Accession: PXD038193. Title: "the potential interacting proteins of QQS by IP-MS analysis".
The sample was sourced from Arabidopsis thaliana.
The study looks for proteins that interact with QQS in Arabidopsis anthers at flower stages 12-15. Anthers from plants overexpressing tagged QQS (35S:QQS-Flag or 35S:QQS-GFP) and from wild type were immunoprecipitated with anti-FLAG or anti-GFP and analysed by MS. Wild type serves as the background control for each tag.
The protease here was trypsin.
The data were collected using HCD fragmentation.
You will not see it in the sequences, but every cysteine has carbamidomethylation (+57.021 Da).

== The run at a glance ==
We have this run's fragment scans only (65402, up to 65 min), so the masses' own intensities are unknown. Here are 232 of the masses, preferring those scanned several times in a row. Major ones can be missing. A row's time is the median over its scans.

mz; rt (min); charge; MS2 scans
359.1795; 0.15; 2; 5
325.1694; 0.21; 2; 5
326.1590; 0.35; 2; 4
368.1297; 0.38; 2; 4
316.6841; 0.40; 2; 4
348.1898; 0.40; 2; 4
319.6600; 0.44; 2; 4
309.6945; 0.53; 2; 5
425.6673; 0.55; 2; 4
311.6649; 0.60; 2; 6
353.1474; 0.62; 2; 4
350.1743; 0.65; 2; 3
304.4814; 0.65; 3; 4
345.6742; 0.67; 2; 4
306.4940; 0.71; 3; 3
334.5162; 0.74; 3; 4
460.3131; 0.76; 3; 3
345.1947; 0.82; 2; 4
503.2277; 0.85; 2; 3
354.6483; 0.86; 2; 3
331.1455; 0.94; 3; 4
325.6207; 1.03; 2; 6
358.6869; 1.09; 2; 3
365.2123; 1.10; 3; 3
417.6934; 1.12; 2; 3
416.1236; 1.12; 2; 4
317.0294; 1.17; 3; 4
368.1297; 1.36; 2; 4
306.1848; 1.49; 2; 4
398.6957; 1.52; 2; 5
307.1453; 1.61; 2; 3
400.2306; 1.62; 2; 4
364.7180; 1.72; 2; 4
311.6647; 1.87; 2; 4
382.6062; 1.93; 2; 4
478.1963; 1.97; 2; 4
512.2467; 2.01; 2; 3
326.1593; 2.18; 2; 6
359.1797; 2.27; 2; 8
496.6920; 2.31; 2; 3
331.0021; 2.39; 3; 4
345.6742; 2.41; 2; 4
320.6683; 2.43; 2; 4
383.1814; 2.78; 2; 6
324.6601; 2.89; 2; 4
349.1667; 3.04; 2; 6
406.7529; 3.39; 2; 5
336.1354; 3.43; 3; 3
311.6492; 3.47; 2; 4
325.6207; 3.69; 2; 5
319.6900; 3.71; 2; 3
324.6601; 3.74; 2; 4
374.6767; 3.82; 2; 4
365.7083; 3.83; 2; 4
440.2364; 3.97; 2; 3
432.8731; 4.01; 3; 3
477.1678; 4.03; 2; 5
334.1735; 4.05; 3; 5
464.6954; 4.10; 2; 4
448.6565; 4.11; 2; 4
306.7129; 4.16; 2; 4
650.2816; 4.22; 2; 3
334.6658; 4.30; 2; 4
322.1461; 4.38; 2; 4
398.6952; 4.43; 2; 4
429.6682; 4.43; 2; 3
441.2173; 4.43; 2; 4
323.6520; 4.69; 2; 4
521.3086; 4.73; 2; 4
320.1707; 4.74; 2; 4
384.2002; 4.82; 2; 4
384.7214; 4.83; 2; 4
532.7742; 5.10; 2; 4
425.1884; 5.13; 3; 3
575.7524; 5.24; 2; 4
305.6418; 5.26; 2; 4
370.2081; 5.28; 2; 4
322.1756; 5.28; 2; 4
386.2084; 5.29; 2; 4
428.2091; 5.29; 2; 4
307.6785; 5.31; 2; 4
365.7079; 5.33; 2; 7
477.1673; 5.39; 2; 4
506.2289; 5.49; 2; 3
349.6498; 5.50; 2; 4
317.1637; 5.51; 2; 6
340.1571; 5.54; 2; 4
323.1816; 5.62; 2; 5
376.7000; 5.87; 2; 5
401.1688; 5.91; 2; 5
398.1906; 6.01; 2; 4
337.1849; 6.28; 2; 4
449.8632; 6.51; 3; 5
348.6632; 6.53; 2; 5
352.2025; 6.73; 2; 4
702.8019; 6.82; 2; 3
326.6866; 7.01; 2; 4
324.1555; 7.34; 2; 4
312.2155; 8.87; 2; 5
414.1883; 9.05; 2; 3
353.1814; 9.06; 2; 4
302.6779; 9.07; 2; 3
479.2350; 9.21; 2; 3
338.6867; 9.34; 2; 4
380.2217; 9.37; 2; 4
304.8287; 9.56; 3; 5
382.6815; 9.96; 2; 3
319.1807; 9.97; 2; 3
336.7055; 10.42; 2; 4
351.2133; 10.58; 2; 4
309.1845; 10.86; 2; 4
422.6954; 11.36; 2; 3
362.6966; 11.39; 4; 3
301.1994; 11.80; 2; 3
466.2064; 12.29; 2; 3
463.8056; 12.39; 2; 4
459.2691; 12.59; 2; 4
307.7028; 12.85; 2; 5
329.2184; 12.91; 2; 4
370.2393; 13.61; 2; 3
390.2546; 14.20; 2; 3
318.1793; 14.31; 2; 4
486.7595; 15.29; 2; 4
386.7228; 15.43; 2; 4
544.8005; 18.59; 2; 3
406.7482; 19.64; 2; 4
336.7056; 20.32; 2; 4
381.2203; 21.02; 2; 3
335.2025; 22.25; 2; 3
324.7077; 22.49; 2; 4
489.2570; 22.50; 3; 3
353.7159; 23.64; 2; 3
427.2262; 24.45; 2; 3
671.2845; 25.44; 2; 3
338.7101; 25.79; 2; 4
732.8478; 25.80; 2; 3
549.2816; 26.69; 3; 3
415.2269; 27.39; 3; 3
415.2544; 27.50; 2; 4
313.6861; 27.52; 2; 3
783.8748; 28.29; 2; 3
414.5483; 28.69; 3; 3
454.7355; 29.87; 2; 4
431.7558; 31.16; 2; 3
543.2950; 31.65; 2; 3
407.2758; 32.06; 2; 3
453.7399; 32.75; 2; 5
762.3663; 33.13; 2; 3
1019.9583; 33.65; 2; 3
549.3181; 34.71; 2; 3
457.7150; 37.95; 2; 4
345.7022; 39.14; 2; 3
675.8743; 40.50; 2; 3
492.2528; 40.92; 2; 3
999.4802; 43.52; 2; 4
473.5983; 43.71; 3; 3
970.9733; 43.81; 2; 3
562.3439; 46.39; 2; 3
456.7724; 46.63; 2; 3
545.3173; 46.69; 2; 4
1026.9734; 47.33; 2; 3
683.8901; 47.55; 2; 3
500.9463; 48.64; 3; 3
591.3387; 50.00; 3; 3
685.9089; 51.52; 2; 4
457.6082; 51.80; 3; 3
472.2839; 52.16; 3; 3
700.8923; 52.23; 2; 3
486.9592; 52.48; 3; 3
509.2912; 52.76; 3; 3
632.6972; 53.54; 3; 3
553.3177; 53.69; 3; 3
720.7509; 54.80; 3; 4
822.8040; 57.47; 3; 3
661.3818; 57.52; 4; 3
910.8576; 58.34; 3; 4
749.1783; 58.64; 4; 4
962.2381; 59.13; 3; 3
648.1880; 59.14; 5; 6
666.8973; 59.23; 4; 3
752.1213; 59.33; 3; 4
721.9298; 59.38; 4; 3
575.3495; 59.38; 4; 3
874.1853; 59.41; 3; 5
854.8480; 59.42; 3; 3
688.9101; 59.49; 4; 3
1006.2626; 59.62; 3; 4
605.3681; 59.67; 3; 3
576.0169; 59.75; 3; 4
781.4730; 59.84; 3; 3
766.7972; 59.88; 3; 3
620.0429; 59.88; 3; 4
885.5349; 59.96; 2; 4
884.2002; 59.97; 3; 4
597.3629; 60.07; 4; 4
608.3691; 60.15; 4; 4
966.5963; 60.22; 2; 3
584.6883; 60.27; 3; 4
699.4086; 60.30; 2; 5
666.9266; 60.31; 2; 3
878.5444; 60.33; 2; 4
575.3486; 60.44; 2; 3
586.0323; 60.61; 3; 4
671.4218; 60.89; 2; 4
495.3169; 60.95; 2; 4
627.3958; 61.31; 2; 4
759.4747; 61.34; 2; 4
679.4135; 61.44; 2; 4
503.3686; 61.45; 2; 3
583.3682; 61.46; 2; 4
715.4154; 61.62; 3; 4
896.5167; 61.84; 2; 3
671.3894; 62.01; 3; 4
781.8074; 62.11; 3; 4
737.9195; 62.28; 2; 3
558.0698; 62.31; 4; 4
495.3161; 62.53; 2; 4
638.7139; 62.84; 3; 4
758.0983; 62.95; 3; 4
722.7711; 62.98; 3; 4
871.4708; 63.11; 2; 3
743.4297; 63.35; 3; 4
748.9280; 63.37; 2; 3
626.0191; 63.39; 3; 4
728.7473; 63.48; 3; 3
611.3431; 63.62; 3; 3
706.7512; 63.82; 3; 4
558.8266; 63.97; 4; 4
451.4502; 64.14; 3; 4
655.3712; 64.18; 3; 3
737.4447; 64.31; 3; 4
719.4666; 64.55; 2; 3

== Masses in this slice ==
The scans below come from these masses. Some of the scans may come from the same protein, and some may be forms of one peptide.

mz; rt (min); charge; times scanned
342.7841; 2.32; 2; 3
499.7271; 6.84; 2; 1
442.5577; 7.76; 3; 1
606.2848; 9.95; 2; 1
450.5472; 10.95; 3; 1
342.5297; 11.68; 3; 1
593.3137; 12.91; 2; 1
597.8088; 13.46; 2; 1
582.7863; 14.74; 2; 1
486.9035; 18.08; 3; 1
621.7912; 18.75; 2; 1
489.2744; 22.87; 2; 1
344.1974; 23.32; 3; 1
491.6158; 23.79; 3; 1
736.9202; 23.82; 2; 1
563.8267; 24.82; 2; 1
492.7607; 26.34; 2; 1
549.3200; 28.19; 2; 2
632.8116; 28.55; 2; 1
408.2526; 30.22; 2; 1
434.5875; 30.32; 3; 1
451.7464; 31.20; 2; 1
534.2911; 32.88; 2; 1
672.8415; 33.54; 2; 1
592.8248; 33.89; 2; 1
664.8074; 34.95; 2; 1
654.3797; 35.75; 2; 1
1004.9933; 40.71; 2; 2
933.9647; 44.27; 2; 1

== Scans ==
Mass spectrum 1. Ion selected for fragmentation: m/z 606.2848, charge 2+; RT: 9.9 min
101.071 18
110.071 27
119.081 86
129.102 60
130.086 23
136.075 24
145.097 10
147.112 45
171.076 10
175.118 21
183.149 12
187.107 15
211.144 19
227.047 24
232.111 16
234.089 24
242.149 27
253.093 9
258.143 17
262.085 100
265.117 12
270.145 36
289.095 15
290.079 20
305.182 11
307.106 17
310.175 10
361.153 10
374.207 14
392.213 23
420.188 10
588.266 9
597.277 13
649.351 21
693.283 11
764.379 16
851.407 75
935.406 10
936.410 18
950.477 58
Fragment annotation:
129.102	y1-H2O
130.086	y1-NH3
147.112	y1
187.107	VS internal
234.089	a2
258.143	GSI internal
262.085	b2
305.182	y3
361.153	b3
392.213	y4
597.277	precursor-H2O++
649.351	y7
764.379	y8
851.407	y9
950.477	y10
Sequence: TCVSDGSISSAK, 99%

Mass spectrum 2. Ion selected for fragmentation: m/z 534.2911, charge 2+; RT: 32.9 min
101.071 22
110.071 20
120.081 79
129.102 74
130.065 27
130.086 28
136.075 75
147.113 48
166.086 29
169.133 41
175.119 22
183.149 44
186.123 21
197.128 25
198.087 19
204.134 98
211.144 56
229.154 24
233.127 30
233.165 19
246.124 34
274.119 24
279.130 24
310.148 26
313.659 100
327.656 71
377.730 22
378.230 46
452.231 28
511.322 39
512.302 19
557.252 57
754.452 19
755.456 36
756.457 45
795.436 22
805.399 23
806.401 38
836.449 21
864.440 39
Fragment annotation: no assignments
Sequence: unidentified

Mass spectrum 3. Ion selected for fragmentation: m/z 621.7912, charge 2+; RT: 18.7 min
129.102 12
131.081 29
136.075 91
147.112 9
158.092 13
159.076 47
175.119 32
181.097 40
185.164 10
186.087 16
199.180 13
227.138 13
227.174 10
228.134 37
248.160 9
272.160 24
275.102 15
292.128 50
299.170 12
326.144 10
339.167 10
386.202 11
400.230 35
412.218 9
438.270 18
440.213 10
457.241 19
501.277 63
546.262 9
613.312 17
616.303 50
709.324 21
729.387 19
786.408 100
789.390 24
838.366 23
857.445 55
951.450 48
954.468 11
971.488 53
Fragment annotation:
136.075	immonium Y
158.092	y1-NH3
175.119	y1
275.102	b2-NH3
292.128	b2
546.262	y4
709.324	y5
838.366	y6
951.450	y7
Sequence: YQLEYEQNR, 99%

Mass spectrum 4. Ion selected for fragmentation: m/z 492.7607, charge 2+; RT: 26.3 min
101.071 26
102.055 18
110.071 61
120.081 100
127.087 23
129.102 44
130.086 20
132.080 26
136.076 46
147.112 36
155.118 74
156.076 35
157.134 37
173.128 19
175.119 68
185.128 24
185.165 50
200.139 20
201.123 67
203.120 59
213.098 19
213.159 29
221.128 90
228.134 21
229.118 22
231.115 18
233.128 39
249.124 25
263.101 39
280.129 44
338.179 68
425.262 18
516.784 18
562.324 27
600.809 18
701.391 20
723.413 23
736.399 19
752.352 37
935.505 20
Fragment annotation:
101.071	immonium Q
120.081	immonium F
129.102	y1-H2O
130.086	y1-NH3
147.112	y1
221.128	a2
231.115	b2-H2O
249.124	b2
736.399	y6
Sequence: TFQNFISK, 85% or other, 15%

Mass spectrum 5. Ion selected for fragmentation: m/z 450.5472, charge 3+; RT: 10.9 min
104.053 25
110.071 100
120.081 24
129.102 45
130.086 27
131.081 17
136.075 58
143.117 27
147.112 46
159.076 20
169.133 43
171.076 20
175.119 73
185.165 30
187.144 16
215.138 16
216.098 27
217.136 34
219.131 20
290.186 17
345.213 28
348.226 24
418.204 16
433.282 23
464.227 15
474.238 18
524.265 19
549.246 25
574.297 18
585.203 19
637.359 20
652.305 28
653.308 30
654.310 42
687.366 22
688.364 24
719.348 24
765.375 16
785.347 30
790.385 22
Fragment annotation:
104.053	immonium M
110.071	immonium H
131.081	a2
136.075	immonium Y
159.076	b2
175.119	y1
418.204	y3
464.227	y8++
549.246	y4
719.348	y6
790.385	y7
Sequence: TGTYHAAVMENR, 99%

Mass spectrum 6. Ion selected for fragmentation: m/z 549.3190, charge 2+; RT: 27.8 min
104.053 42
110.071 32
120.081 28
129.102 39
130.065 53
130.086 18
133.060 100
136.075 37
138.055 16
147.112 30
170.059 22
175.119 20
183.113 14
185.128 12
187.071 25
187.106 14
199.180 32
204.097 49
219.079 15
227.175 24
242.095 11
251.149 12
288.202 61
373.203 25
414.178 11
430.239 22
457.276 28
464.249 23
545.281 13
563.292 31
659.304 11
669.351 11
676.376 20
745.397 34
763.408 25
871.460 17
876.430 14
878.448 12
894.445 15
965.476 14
Fragment annotation:
175.119	y1
199.180	a2
227.175	b2
430.239	y4
659.304	y6
871.460	y8
Sequence: LIVLNDPTGR, 90%

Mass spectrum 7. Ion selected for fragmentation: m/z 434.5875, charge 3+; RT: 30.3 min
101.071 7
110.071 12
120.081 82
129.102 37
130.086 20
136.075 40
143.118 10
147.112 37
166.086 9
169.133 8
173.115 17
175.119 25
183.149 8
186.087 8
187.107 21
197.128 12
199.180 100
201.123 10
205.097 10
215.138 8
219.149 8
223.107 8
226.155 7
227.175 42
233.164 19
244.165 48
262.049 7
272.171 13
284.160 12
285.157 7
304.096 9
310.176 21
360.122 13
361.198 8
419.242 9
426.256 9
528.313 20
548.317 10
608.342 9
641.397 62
Fragment annotation: no assignments
Sequence: no confident match

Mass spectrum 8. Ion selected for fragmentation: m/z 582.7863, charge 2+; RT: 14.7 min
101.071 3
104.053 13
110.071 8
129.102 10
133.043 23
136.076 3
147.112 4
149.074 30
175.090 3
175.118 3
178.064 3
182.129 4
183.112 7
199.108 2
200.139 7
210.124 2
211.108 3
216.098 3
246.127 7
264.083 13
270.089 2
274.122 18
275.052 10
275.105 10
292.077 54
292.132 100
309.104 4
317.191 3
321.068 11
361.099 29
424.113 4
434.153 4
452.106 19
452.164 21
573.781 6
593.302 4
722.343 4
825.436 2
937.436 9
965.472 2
Fragment annotation:
101.071	a1
175.118	y1
200.139	a2
210.124	b2-H2O
211.108	b2-NH3
317.191	y3
573.781	precursor-H2O++
593.302	y5
722.343	y6
937.436	y8
Sequence: QVSQEFEAAR, 90%

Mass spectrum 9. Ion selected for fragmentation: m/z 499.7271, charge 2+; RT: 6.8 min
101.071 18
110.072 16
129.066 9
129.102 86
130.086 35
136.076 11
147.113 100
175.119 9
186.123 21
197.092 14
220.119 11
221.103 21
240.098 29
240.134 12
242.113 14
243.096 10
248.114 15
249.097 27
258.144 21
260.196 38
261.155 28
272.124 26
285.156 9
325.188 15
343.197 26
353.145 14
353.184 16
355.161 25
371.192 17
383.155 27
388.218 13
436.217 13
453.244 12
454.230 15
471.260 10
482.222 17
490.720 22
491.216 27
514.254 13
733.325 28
Fragment annotation:
101.071	a1
110.072	immonium H
129.102	y1-H2O
130.086	y1-NH3
147.113	y1
186.123	y2-H2O
248.114	b2-H2O
249.097	b2-NH3
261.155	y3
490.720	precursor-H2O++
491.216	precursor-NH3++
733.325	y7
Sequence: QHGWNDGGK, 90%

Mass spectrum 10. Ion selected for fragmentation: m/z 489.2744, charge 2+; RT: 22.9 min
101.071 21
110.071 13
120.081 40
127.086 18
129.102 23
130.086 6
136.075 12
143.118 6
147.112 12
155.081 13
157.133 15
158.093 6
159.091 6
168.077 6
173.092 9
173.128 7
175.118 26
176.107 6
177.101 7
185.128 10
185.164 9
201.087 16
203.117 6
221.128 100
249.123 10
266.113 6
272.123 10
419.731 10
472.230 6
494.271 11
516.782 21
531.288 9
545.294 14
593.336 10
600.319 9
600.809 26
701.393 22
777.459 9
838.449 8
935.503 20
Fragment annotation:
136.075	immonium Y
158.093	y1-NH3
173.092	a2
175.118	y1
201.087	b2
272.123	b3
494.271	y4
593.336	y5
777.459	y7
Sequence: AEALVGVYR, 99%
Further peaks fit a co-eluting peptide: TFQGPPHGIQVER, charge 3, m/z 489.26; its peaks: b2 249.123, y4 531.288, y6 701.393, y7 838.449, y8 935.503

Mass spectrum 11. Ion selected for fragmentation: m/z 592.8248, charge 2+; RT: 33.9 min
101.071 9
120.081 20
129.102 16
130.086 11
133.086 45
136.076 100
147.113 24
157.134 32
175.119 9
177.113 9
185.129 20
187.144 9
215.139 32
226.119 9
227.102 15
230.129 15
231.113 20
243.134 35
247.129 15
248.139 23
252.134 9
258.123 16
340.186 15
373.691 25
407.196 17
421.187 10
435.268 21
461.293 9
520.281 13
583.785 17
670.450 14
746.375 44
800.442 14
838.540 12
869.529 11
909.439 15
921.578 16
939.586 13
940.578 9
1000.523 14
Fragment annotation:
157.134	a2
175.119	y1
185.129	b2
800.442	y7
1000.523	y9
Sequence: AIAEGPLWTAR, 50% or other, 50%

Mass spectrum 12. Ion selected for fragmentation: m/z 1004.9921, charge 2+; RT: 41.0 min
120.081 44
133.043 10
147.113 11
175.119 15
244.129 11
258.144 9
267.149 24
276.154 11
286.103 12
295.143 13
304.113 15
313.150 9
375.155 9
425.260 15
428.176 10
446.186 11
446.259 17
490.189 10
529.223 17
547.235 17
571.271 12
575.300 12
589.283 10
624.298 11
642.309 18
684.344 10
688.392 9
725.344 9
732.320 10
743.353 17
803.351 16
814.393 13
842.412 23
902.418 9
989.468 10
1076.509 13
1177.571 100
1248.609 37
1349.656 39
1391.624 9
Fragment annotation:
147.113	y1
244.129	b3
258.144	y2-H2O
276.154	y2
286.103	TSD-H2O internal
304.113	TSD internal
313.150	b4-H2O
428.176	b5-H2O
446.186	b5
446.259	y4
490.189	PYND internal
529.223	b6-H2O
547.235	b6
575.300	y5
642.309	b7-H2O
688.392	y6
732.320	PYNDLE internal
743.353	b8-H2O
814.393	b9-H2O
1177.571	y10
1248.609	y11
1349.656	y12
Sequence: AATSDTLTAPYNDLEAVEK, 99%

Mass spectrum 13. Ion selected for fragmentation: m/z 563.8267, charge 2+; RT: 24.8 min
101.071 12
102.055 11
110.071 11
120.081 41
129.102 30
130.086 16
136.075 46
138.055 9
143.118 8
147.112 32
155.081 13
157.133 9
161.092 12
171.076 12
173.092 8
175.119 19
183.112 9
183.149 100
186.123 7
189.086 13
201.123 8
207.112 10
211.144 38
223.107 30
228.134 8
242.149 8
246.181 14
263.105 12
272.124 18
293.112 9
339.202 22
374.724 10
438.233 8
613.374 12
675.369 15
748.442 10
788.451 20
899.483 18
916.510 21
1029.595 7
Fragment annotation:
101.071	immonium Q
129.102	y1-H2O
130.086	y1-NH3
147.112	y1
183.112	LS-H2O internal
183.149	a2
201.123	LS internal
211.144	b2
228.134	QV internal
242.149	IQ internal
246.181	y2
339.202	b3
675.369	y6
788.451	y7
899.483	y8-NH3
916.510	y8
1029.595	y9
Sequence: PIQLSDQVVK, 60% or PIQLADQITK, 40%
Different peptides fit this precursor.

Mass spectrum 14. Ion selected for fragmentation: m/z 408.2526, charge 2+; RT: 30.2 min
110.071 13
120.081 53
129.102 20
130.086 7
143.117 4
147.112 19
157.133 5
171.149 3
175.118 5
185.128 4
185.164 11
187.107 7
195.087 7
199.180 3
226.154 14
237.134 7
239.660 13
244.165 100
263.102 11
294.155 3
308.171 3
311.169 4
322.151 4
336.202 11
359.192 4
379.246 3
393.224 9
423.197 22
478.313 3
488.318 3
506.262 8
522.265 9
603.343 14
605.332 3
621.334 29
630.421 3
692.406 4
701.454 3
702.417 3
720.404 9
Fragment annotation:
175.118	y1
185.164	a2
488.318	y4
603.343	y5
702.417	y6
Sequence: LVDLSLR, 70% or LVDLLSR, 10% or other, 20%

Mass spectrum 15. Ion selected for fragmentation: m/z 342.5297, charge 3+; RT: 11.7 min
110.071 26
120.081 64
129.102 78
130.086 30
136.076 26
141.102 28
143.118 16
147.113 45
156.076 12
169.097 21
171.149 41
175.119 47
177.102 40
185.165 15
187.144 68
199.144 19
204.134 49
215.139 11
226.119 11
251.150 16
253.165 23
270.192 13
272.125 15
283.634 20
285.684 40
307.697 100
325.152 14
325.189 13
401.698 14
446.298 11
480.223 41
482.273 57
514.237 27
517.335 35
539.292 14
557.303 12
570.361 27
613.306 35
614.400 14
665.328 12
Fragment annotation:
110.071	immonium H
175.119	y1
187.144	a2
215.139	b2
514.237	y4
613.306	y5
Sequence: TLVVVSHDR, 99%

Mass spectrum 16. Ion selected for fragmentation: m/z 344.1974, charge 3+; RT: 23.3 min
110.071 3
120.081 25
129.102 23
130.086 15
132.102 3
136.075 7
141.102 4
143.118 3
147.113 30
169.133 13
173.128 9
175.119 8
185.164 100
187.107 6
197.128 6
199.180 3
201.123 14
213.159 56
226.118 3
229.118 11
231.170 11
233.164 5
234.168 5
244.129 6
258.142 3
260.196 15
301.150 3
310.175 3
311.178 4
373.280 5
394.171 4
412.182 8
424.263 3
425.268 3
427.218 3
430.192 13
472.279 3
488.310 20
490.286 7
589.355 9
Fragment annotation:
129.102	y1-H2O
130.086	y1-NH3
147.113	y1
226.118	b2-H2O
244.129	b2
260.196	y2
373.280	y3
412.182	b4-H2O
430.192	b4
488.310	y4
Sequence: KDEGIDLLK, 99%

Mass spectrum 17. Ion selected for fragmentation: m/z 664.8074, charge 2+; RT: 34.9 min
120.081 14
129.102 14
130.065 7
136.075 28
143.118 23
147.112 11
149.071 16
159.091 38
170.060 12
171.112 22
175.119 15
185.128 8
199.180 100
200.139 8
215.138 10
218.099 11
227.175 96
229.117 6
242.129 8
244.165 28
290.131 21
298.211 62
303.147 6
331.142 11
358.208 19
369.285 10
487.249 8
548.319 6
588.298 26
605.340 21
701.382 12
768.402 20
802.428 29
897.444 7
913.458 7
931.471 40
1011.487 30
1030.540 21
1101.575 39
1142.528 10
Fragment annotation:
136.075	immonium Y
159.091	immonium W
175.119	y1
290.131	a2
548.319	y4
605.340	y5
768.402	y6
897.444	y7
1011.487	y8
1142.528	y9
Sequence: WMNEYGPIYR, 99%

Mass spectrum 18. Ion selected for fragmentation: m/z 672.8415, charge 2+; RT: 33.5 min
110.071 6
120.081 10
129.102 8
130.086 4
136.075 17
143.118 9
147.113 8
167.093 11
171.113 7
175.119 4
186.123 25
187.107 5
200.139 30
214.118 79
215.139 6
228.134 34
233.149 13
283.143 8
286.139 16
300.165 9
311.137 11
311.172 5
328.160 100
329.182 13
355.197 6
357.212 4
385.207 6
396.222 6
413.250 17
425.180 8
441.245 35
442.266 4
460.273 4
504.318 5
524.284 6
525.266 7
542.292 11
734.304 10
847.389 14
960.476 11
Fragment annotation:
143.118	a2
171.113	b2
175.119	y1
286.139	b3
357.212	a4
385.207	b4
734.304	y6
847.389	y7
960.476	y8
Sequence: GIDVLLNDESNR, 90%

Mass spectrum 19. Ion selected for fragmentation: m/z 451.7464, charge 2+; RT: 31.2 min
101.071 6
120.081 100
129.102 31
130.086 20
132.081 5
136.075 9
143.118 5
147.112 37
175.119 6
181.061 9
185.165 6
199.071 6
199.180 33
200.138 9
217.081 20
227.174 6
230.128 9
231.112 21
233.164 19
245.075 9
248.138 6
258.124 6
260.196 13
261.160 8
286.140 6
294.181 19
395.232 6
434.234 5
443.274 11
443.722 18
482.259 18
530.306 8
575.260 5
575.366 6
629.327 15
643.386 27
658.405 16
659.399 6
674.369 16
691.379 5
Fragment annotation:
129.102	y1-H2O
130.086	y1-NH3
147.112	y1
217.081	a2
245.075	b2
260.196	y2
658.405	y6
Sequence: DEGIDLLK, 90%

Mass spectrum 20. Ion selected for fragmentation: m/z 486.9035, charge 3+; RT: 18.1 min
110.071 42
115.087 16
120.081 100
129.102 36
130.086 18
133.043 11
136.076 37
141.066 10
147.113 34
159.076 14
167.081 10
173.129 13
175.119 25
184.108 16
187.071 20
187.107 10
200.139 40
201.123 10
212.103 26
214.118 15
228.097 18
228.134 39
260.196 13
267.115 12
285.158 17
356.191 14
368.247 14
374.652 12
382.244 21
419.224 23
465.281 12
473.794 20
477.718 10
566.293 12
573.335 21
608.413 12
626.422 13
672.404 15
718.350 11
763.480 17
Fragment annotation:
110.071	immonium H
120.081	immonium F
133.043	a1
175.119	y1
Sequence: CQDVFAQHNAIR, 55% or other, 45%

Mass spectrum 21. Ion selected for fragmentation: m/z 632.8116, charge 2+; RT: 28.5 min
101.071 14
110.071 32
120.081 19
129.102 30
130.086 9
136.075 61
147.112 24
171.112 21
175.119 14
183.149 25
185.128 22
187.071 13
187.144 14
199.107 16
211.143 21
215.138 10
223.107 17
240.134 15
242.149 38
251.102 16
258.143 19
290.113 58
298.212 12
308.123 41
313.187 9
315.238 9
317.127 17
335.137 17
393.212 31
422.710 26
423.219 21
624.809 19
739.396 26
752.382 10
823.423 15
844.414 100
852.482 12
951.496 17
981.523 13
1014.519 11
Fragment annotation:
136.075	immonium Y
175.119	y1
223.107	a2
240.134	SGL-H2O internal
251.102	b2
258.143	SGL internal
290.113	b3-H2O
308.123	b3
422.710	y7++
844.414	y7
1014.519	y9
Sequence: YSGLPDELTNR, 90%

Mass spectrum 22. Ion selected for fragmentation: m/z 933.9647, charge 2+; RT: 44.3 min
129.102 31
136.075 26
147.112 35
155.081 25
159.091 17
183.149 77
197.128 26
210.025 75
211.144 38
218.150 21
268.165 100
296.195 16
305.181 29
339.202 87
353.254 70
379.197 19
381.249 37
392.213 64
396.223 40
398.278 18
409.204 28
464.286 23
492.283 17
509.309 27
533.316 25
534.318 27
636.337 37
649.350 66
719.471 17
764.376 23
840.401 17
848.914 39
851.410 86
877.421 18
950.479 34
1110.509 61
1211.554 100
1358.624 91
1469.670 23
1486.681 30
Compared with scan 1, the neutral mass is about 655.36 Da heavier. Shared peaks include that scan's y1, y3, y4, y7, y8, y9 and y10.
Fragment annotation:
129.102	y1-H2O
147.112	y1
155.081	GP internal
183.149	PL-CO internal
211.144	PL internal
218.150	y2
268.165	b3
305.181	y3
339.202	PLQ internal
353.254	a4
381.249	b4
392.213	y4
396.223	GPLQ internal
492.283	b5-NH3
509.309	b5
649.350	y7
764.376	y8
840.401	y16-NH3++
848.914	y16++
851.410	y9
877.421	y17++
950.479	y10
1110.509	y11
1211.554	y12
1358.624	y13
1486.681	y14
Sequence: LGPLQFTCVSDGSISSAK, 99%

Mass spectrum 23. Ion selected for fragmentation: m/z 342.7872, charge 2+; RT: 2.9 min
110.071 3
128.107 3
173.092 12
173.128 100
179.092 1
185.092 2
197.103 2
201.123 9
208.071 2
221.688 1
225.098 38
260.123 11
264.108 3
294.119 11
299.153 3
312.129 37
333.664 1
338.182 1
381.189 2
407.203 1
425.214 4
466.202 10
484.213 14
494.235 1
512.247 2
Fragment annotation: no assignments
Sequence: no peptide assigned

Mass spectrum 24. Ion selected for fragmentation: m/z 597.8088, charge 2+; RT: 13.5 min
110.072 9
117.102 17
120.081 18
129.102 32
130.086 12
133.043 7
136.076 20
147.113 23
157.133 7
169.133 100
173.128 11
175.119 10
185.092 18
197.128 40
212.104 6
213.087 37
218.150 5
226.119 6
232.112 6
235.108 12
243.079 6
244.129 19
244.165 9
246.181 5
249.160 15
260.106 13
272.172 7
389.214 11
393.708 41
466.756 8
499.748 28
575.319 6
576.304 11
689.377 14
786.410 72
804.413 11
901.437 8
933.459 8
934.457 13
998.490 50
Fragment annotation:
120.081	immonium F
129.102	y1-H2O
130.086	y1-NH3
147.113	y1
218.150	y2
235.108	a2
466.756	y9++
576.304	y6
689.377	y7
Sequence: FDDKIEAASAK, 90%

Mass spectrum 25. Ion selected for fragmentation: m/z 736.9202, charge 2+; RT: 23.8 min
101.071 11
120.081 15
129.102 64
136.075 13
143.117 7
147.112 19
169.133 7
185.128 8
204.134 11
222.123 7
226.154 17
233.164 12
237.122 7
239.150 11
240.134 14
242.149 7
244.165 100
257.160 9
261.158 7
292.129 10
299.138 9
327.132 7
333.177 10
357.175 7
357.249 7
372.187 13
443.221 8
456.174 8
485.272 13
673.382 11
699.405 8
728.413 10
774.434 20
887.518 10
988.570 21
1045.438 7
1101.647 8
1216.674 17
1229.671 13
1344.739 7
Fragment annotation:
101.071	immonium Q
129.102	y1-H2O
147.112	y1
226.154	y2-H2O
239.150	b2-H2O
240.134	b2-NH3
244.165	y2
257.160	b2
357.175	QDI internal
357.249	y3
372.187	b3
485.272	b4
673.382	y7
699.405	b6
774.434	y8
887.518	y9
988.570	y10
1101.647	y11
1216.674	y12
1229.671	b12
1344.739	y13
Sequence: KQDITITGASTLPK, 99%

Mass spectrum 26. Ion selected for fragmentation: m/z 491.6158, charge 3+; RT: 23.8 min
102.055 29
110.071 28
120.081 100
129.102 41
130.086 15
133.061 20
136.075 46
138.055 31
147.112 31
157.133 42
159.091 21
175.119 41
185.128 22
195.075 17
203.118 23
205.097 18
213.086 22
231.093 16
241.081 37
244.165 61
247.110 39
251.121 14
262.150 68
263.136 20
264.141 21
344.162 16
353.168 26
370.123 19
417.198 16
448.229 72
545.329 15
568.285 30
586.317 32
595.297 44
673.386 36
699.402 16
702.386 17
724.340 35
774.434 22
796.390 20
The same neutral mass as scan 25, in a different charge state and at about the same time. The peaks in common include that scan's b6, y1, y2, y7 and y8.
Fragment annotation:
120.081	b2-H2O++
129.102	y1-H2O
130.086	y1-NH3
147.112	y1
244.165	y2
545.329	y5
586.317	b5
673.386	y7
699.402	b6
774.434	y8
Sequence: KQDITITGASTLPK, 90%

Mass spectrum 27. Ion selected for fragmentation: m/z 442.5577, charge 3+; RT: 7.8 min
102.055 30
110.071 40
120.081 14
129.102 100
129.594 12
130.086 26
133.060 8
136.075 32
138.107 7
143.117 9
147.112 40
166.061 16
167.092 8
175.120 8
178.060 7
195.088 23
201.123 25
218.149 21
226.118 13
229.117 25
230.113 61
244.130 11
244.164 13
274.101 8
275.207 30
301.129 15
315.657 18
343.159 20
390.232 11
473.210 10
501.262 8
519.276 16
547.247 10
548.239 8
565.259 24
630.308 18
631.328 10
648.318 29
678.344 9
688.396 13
Fragment annotation:
102.055	immonium E
129.102	y1-H2O
129.594	y2-NH3++
130.086	y1-NH3
136.075	immonium Y
138.107	y2++
147.112	y1
274.101	SEG internal
275.207	y2
315.657	y5-H2O++
390.232	y3
501.262	y4-H2O
519.276	y4
547.247	b5-H2O
548.239	b5-NH3
565.259	b5
630.308	y5-H2O
648.318	y5
678.344	b6
Sequence: KYSEGLEEDKK, 99%

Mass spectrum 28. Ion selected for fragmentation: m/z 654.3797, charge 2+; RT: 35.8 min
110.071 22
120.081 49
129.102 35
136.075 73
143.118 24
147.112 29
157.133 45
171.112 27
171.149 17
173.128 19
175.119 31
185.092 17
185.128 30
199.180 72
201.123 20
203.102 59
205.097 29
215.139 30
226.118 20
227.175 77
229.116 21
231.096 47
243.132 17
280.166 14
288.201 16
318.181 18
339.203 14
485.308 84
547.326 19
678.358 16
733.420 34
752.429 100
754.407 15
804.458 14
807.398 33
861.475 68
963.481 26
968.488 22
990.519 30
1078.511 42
Fragment annotation:
129.102	y1-H2O
147.112	y1
199.180	a2
227.175	b2
752.429	y7
968.488	y9
Sequence: ILLTDPPLNPSK, 90%
Further peaks fit a co-eluting peptide: FGLEGASVVVSSR, charge 2, m/z 654.35; its peaks: y1 175.119, b2 205.097, b3 318.181, y7 733.420, y8 804.458, y9 861.475, y10 990.519

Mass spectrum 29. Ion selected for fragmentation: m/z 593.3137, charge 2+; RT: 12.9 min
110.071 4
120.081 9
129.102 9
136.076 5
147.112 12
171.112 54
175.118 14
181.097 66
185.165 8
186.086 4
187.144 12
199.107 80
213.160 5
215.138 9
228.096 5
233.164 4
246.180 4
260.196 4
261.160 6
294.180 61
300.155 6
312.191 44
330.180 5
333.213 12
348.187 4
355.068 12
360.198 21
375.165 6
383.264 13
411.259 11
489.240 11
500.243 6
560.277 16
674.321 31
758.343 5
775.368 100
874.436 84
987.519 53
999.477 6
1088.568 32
Fragment annotation:
171.112	a2
175.118	y1
181.097	b2-H2O
185.165	IV-CO internal
186.086	NA internal
187.144	TI-CO internal
199.107	b2
213.160	IV internal
215.138	TI internal
294.180	b3-H2O
312.191	b3
360.198	y3
383.264	a4
411.259	b4
489.240	y4
560.277	y5
674.321	y6
758.343	y7-NH3
775.368	y7
874.436	y8
987.519	y9
1088.568	y10
Sequence: PTIVTNAEGQR, 99%

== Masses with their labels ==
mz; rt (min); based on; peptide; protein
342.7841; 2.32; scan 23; unassigned; -
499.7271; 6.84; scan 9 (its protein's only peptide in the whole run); QHGWNDGGK; AGD9 (rests on one peptide)
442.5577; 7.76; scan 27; KYSEGLEEDKK; rps3
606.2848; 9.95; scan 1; TCVSDGSISSAK; PRMT14
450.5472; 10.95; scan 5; TGTYHAAVMENR; PRMT14
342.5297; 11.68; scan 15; TLVVVSHDR; ABCF4
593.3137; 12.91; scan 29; PTIVTNAEGQR; HSP70-7 (or a close relative)
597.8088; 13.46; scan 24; FDDKIEAASAK; PRMT14
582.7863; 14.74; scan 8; QVSQEFEAAR; SMC1
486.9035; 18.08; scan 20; CQDVFAQHNAIR (uncertain); ARO2, if the peptide is right
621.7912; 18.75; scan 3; YQLEYEQNR; SMC1
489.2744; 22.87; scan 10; AEALVGVYR; SMC1
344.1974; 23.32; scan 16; KDEGIDLLK; HSP70-7 (or a close relative)
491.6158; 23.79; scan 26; KQDITITGASTLPK; HSP70-7 (or a close relative)
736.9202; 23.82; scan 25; KQDITITGASTLPK; HSP70-7 (or a close relative)
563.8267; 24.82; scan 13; PIQLSDQVVK (uncertain); ARO2, if the peptide is right
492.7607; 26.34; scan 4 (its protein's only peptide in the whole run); TFQNFISK; OEP61 (rests on one peptide)
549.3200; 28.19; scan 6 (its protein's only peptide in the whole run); LIVLNDPTGR; CPK32 (rests on one peptide)
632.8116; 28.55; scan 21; YSGLPDELTNR; ABCI7
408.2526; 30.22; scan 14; LVDLSLR (uncertain); -
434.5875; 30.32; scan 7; unassigned; -
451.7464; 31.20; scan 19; DEGIDLLK; HSP70-7 (or a close relative)
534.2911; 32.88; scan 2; unassigned; -
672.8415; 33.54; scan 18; GIDVLLNDESNR; HSP70-16
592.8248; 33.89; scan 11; AIAEGPLWTAR (uncertain); CYP97C1, if the peptide is right
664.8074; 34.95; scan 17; WMNEYGPIYR; CYP97C1
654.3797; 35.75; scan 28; ILLTDPPLNPSK; ARP2
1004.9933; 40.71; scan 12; AATSDTLTAPYNDLEAVEK; GSA1
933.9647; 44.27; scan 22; LGPLQFTCVSDGSISSAK; PRMT14

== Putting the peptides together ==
- Scans 1, 5, 22 and 24: 4 peptides of Probable histone-arginine methyltransferase 1.4 (PRMT14, A3KPF2). These scans cover residues 68-85, 139-149 and 171-182 of its 528 residues.
- Scans 3, 8 and 10: 3 peptides of Structural maintenance of chromosomes protein 1 (SMC1, Q6Q1P4). These scans cover residues 823-831, 1017-1026 and 1190-1198 of its 1218 residues.
- Scans 16, 19, 25, 26 and 29: 4 peptides of Heat shock 70 kDa protein 7, chloroplastic (HSP70-7, Q9LTX9). These scans cover residues 100-110, 317-325 and 567-580 of its 718 residues. Each could also come from a close relative.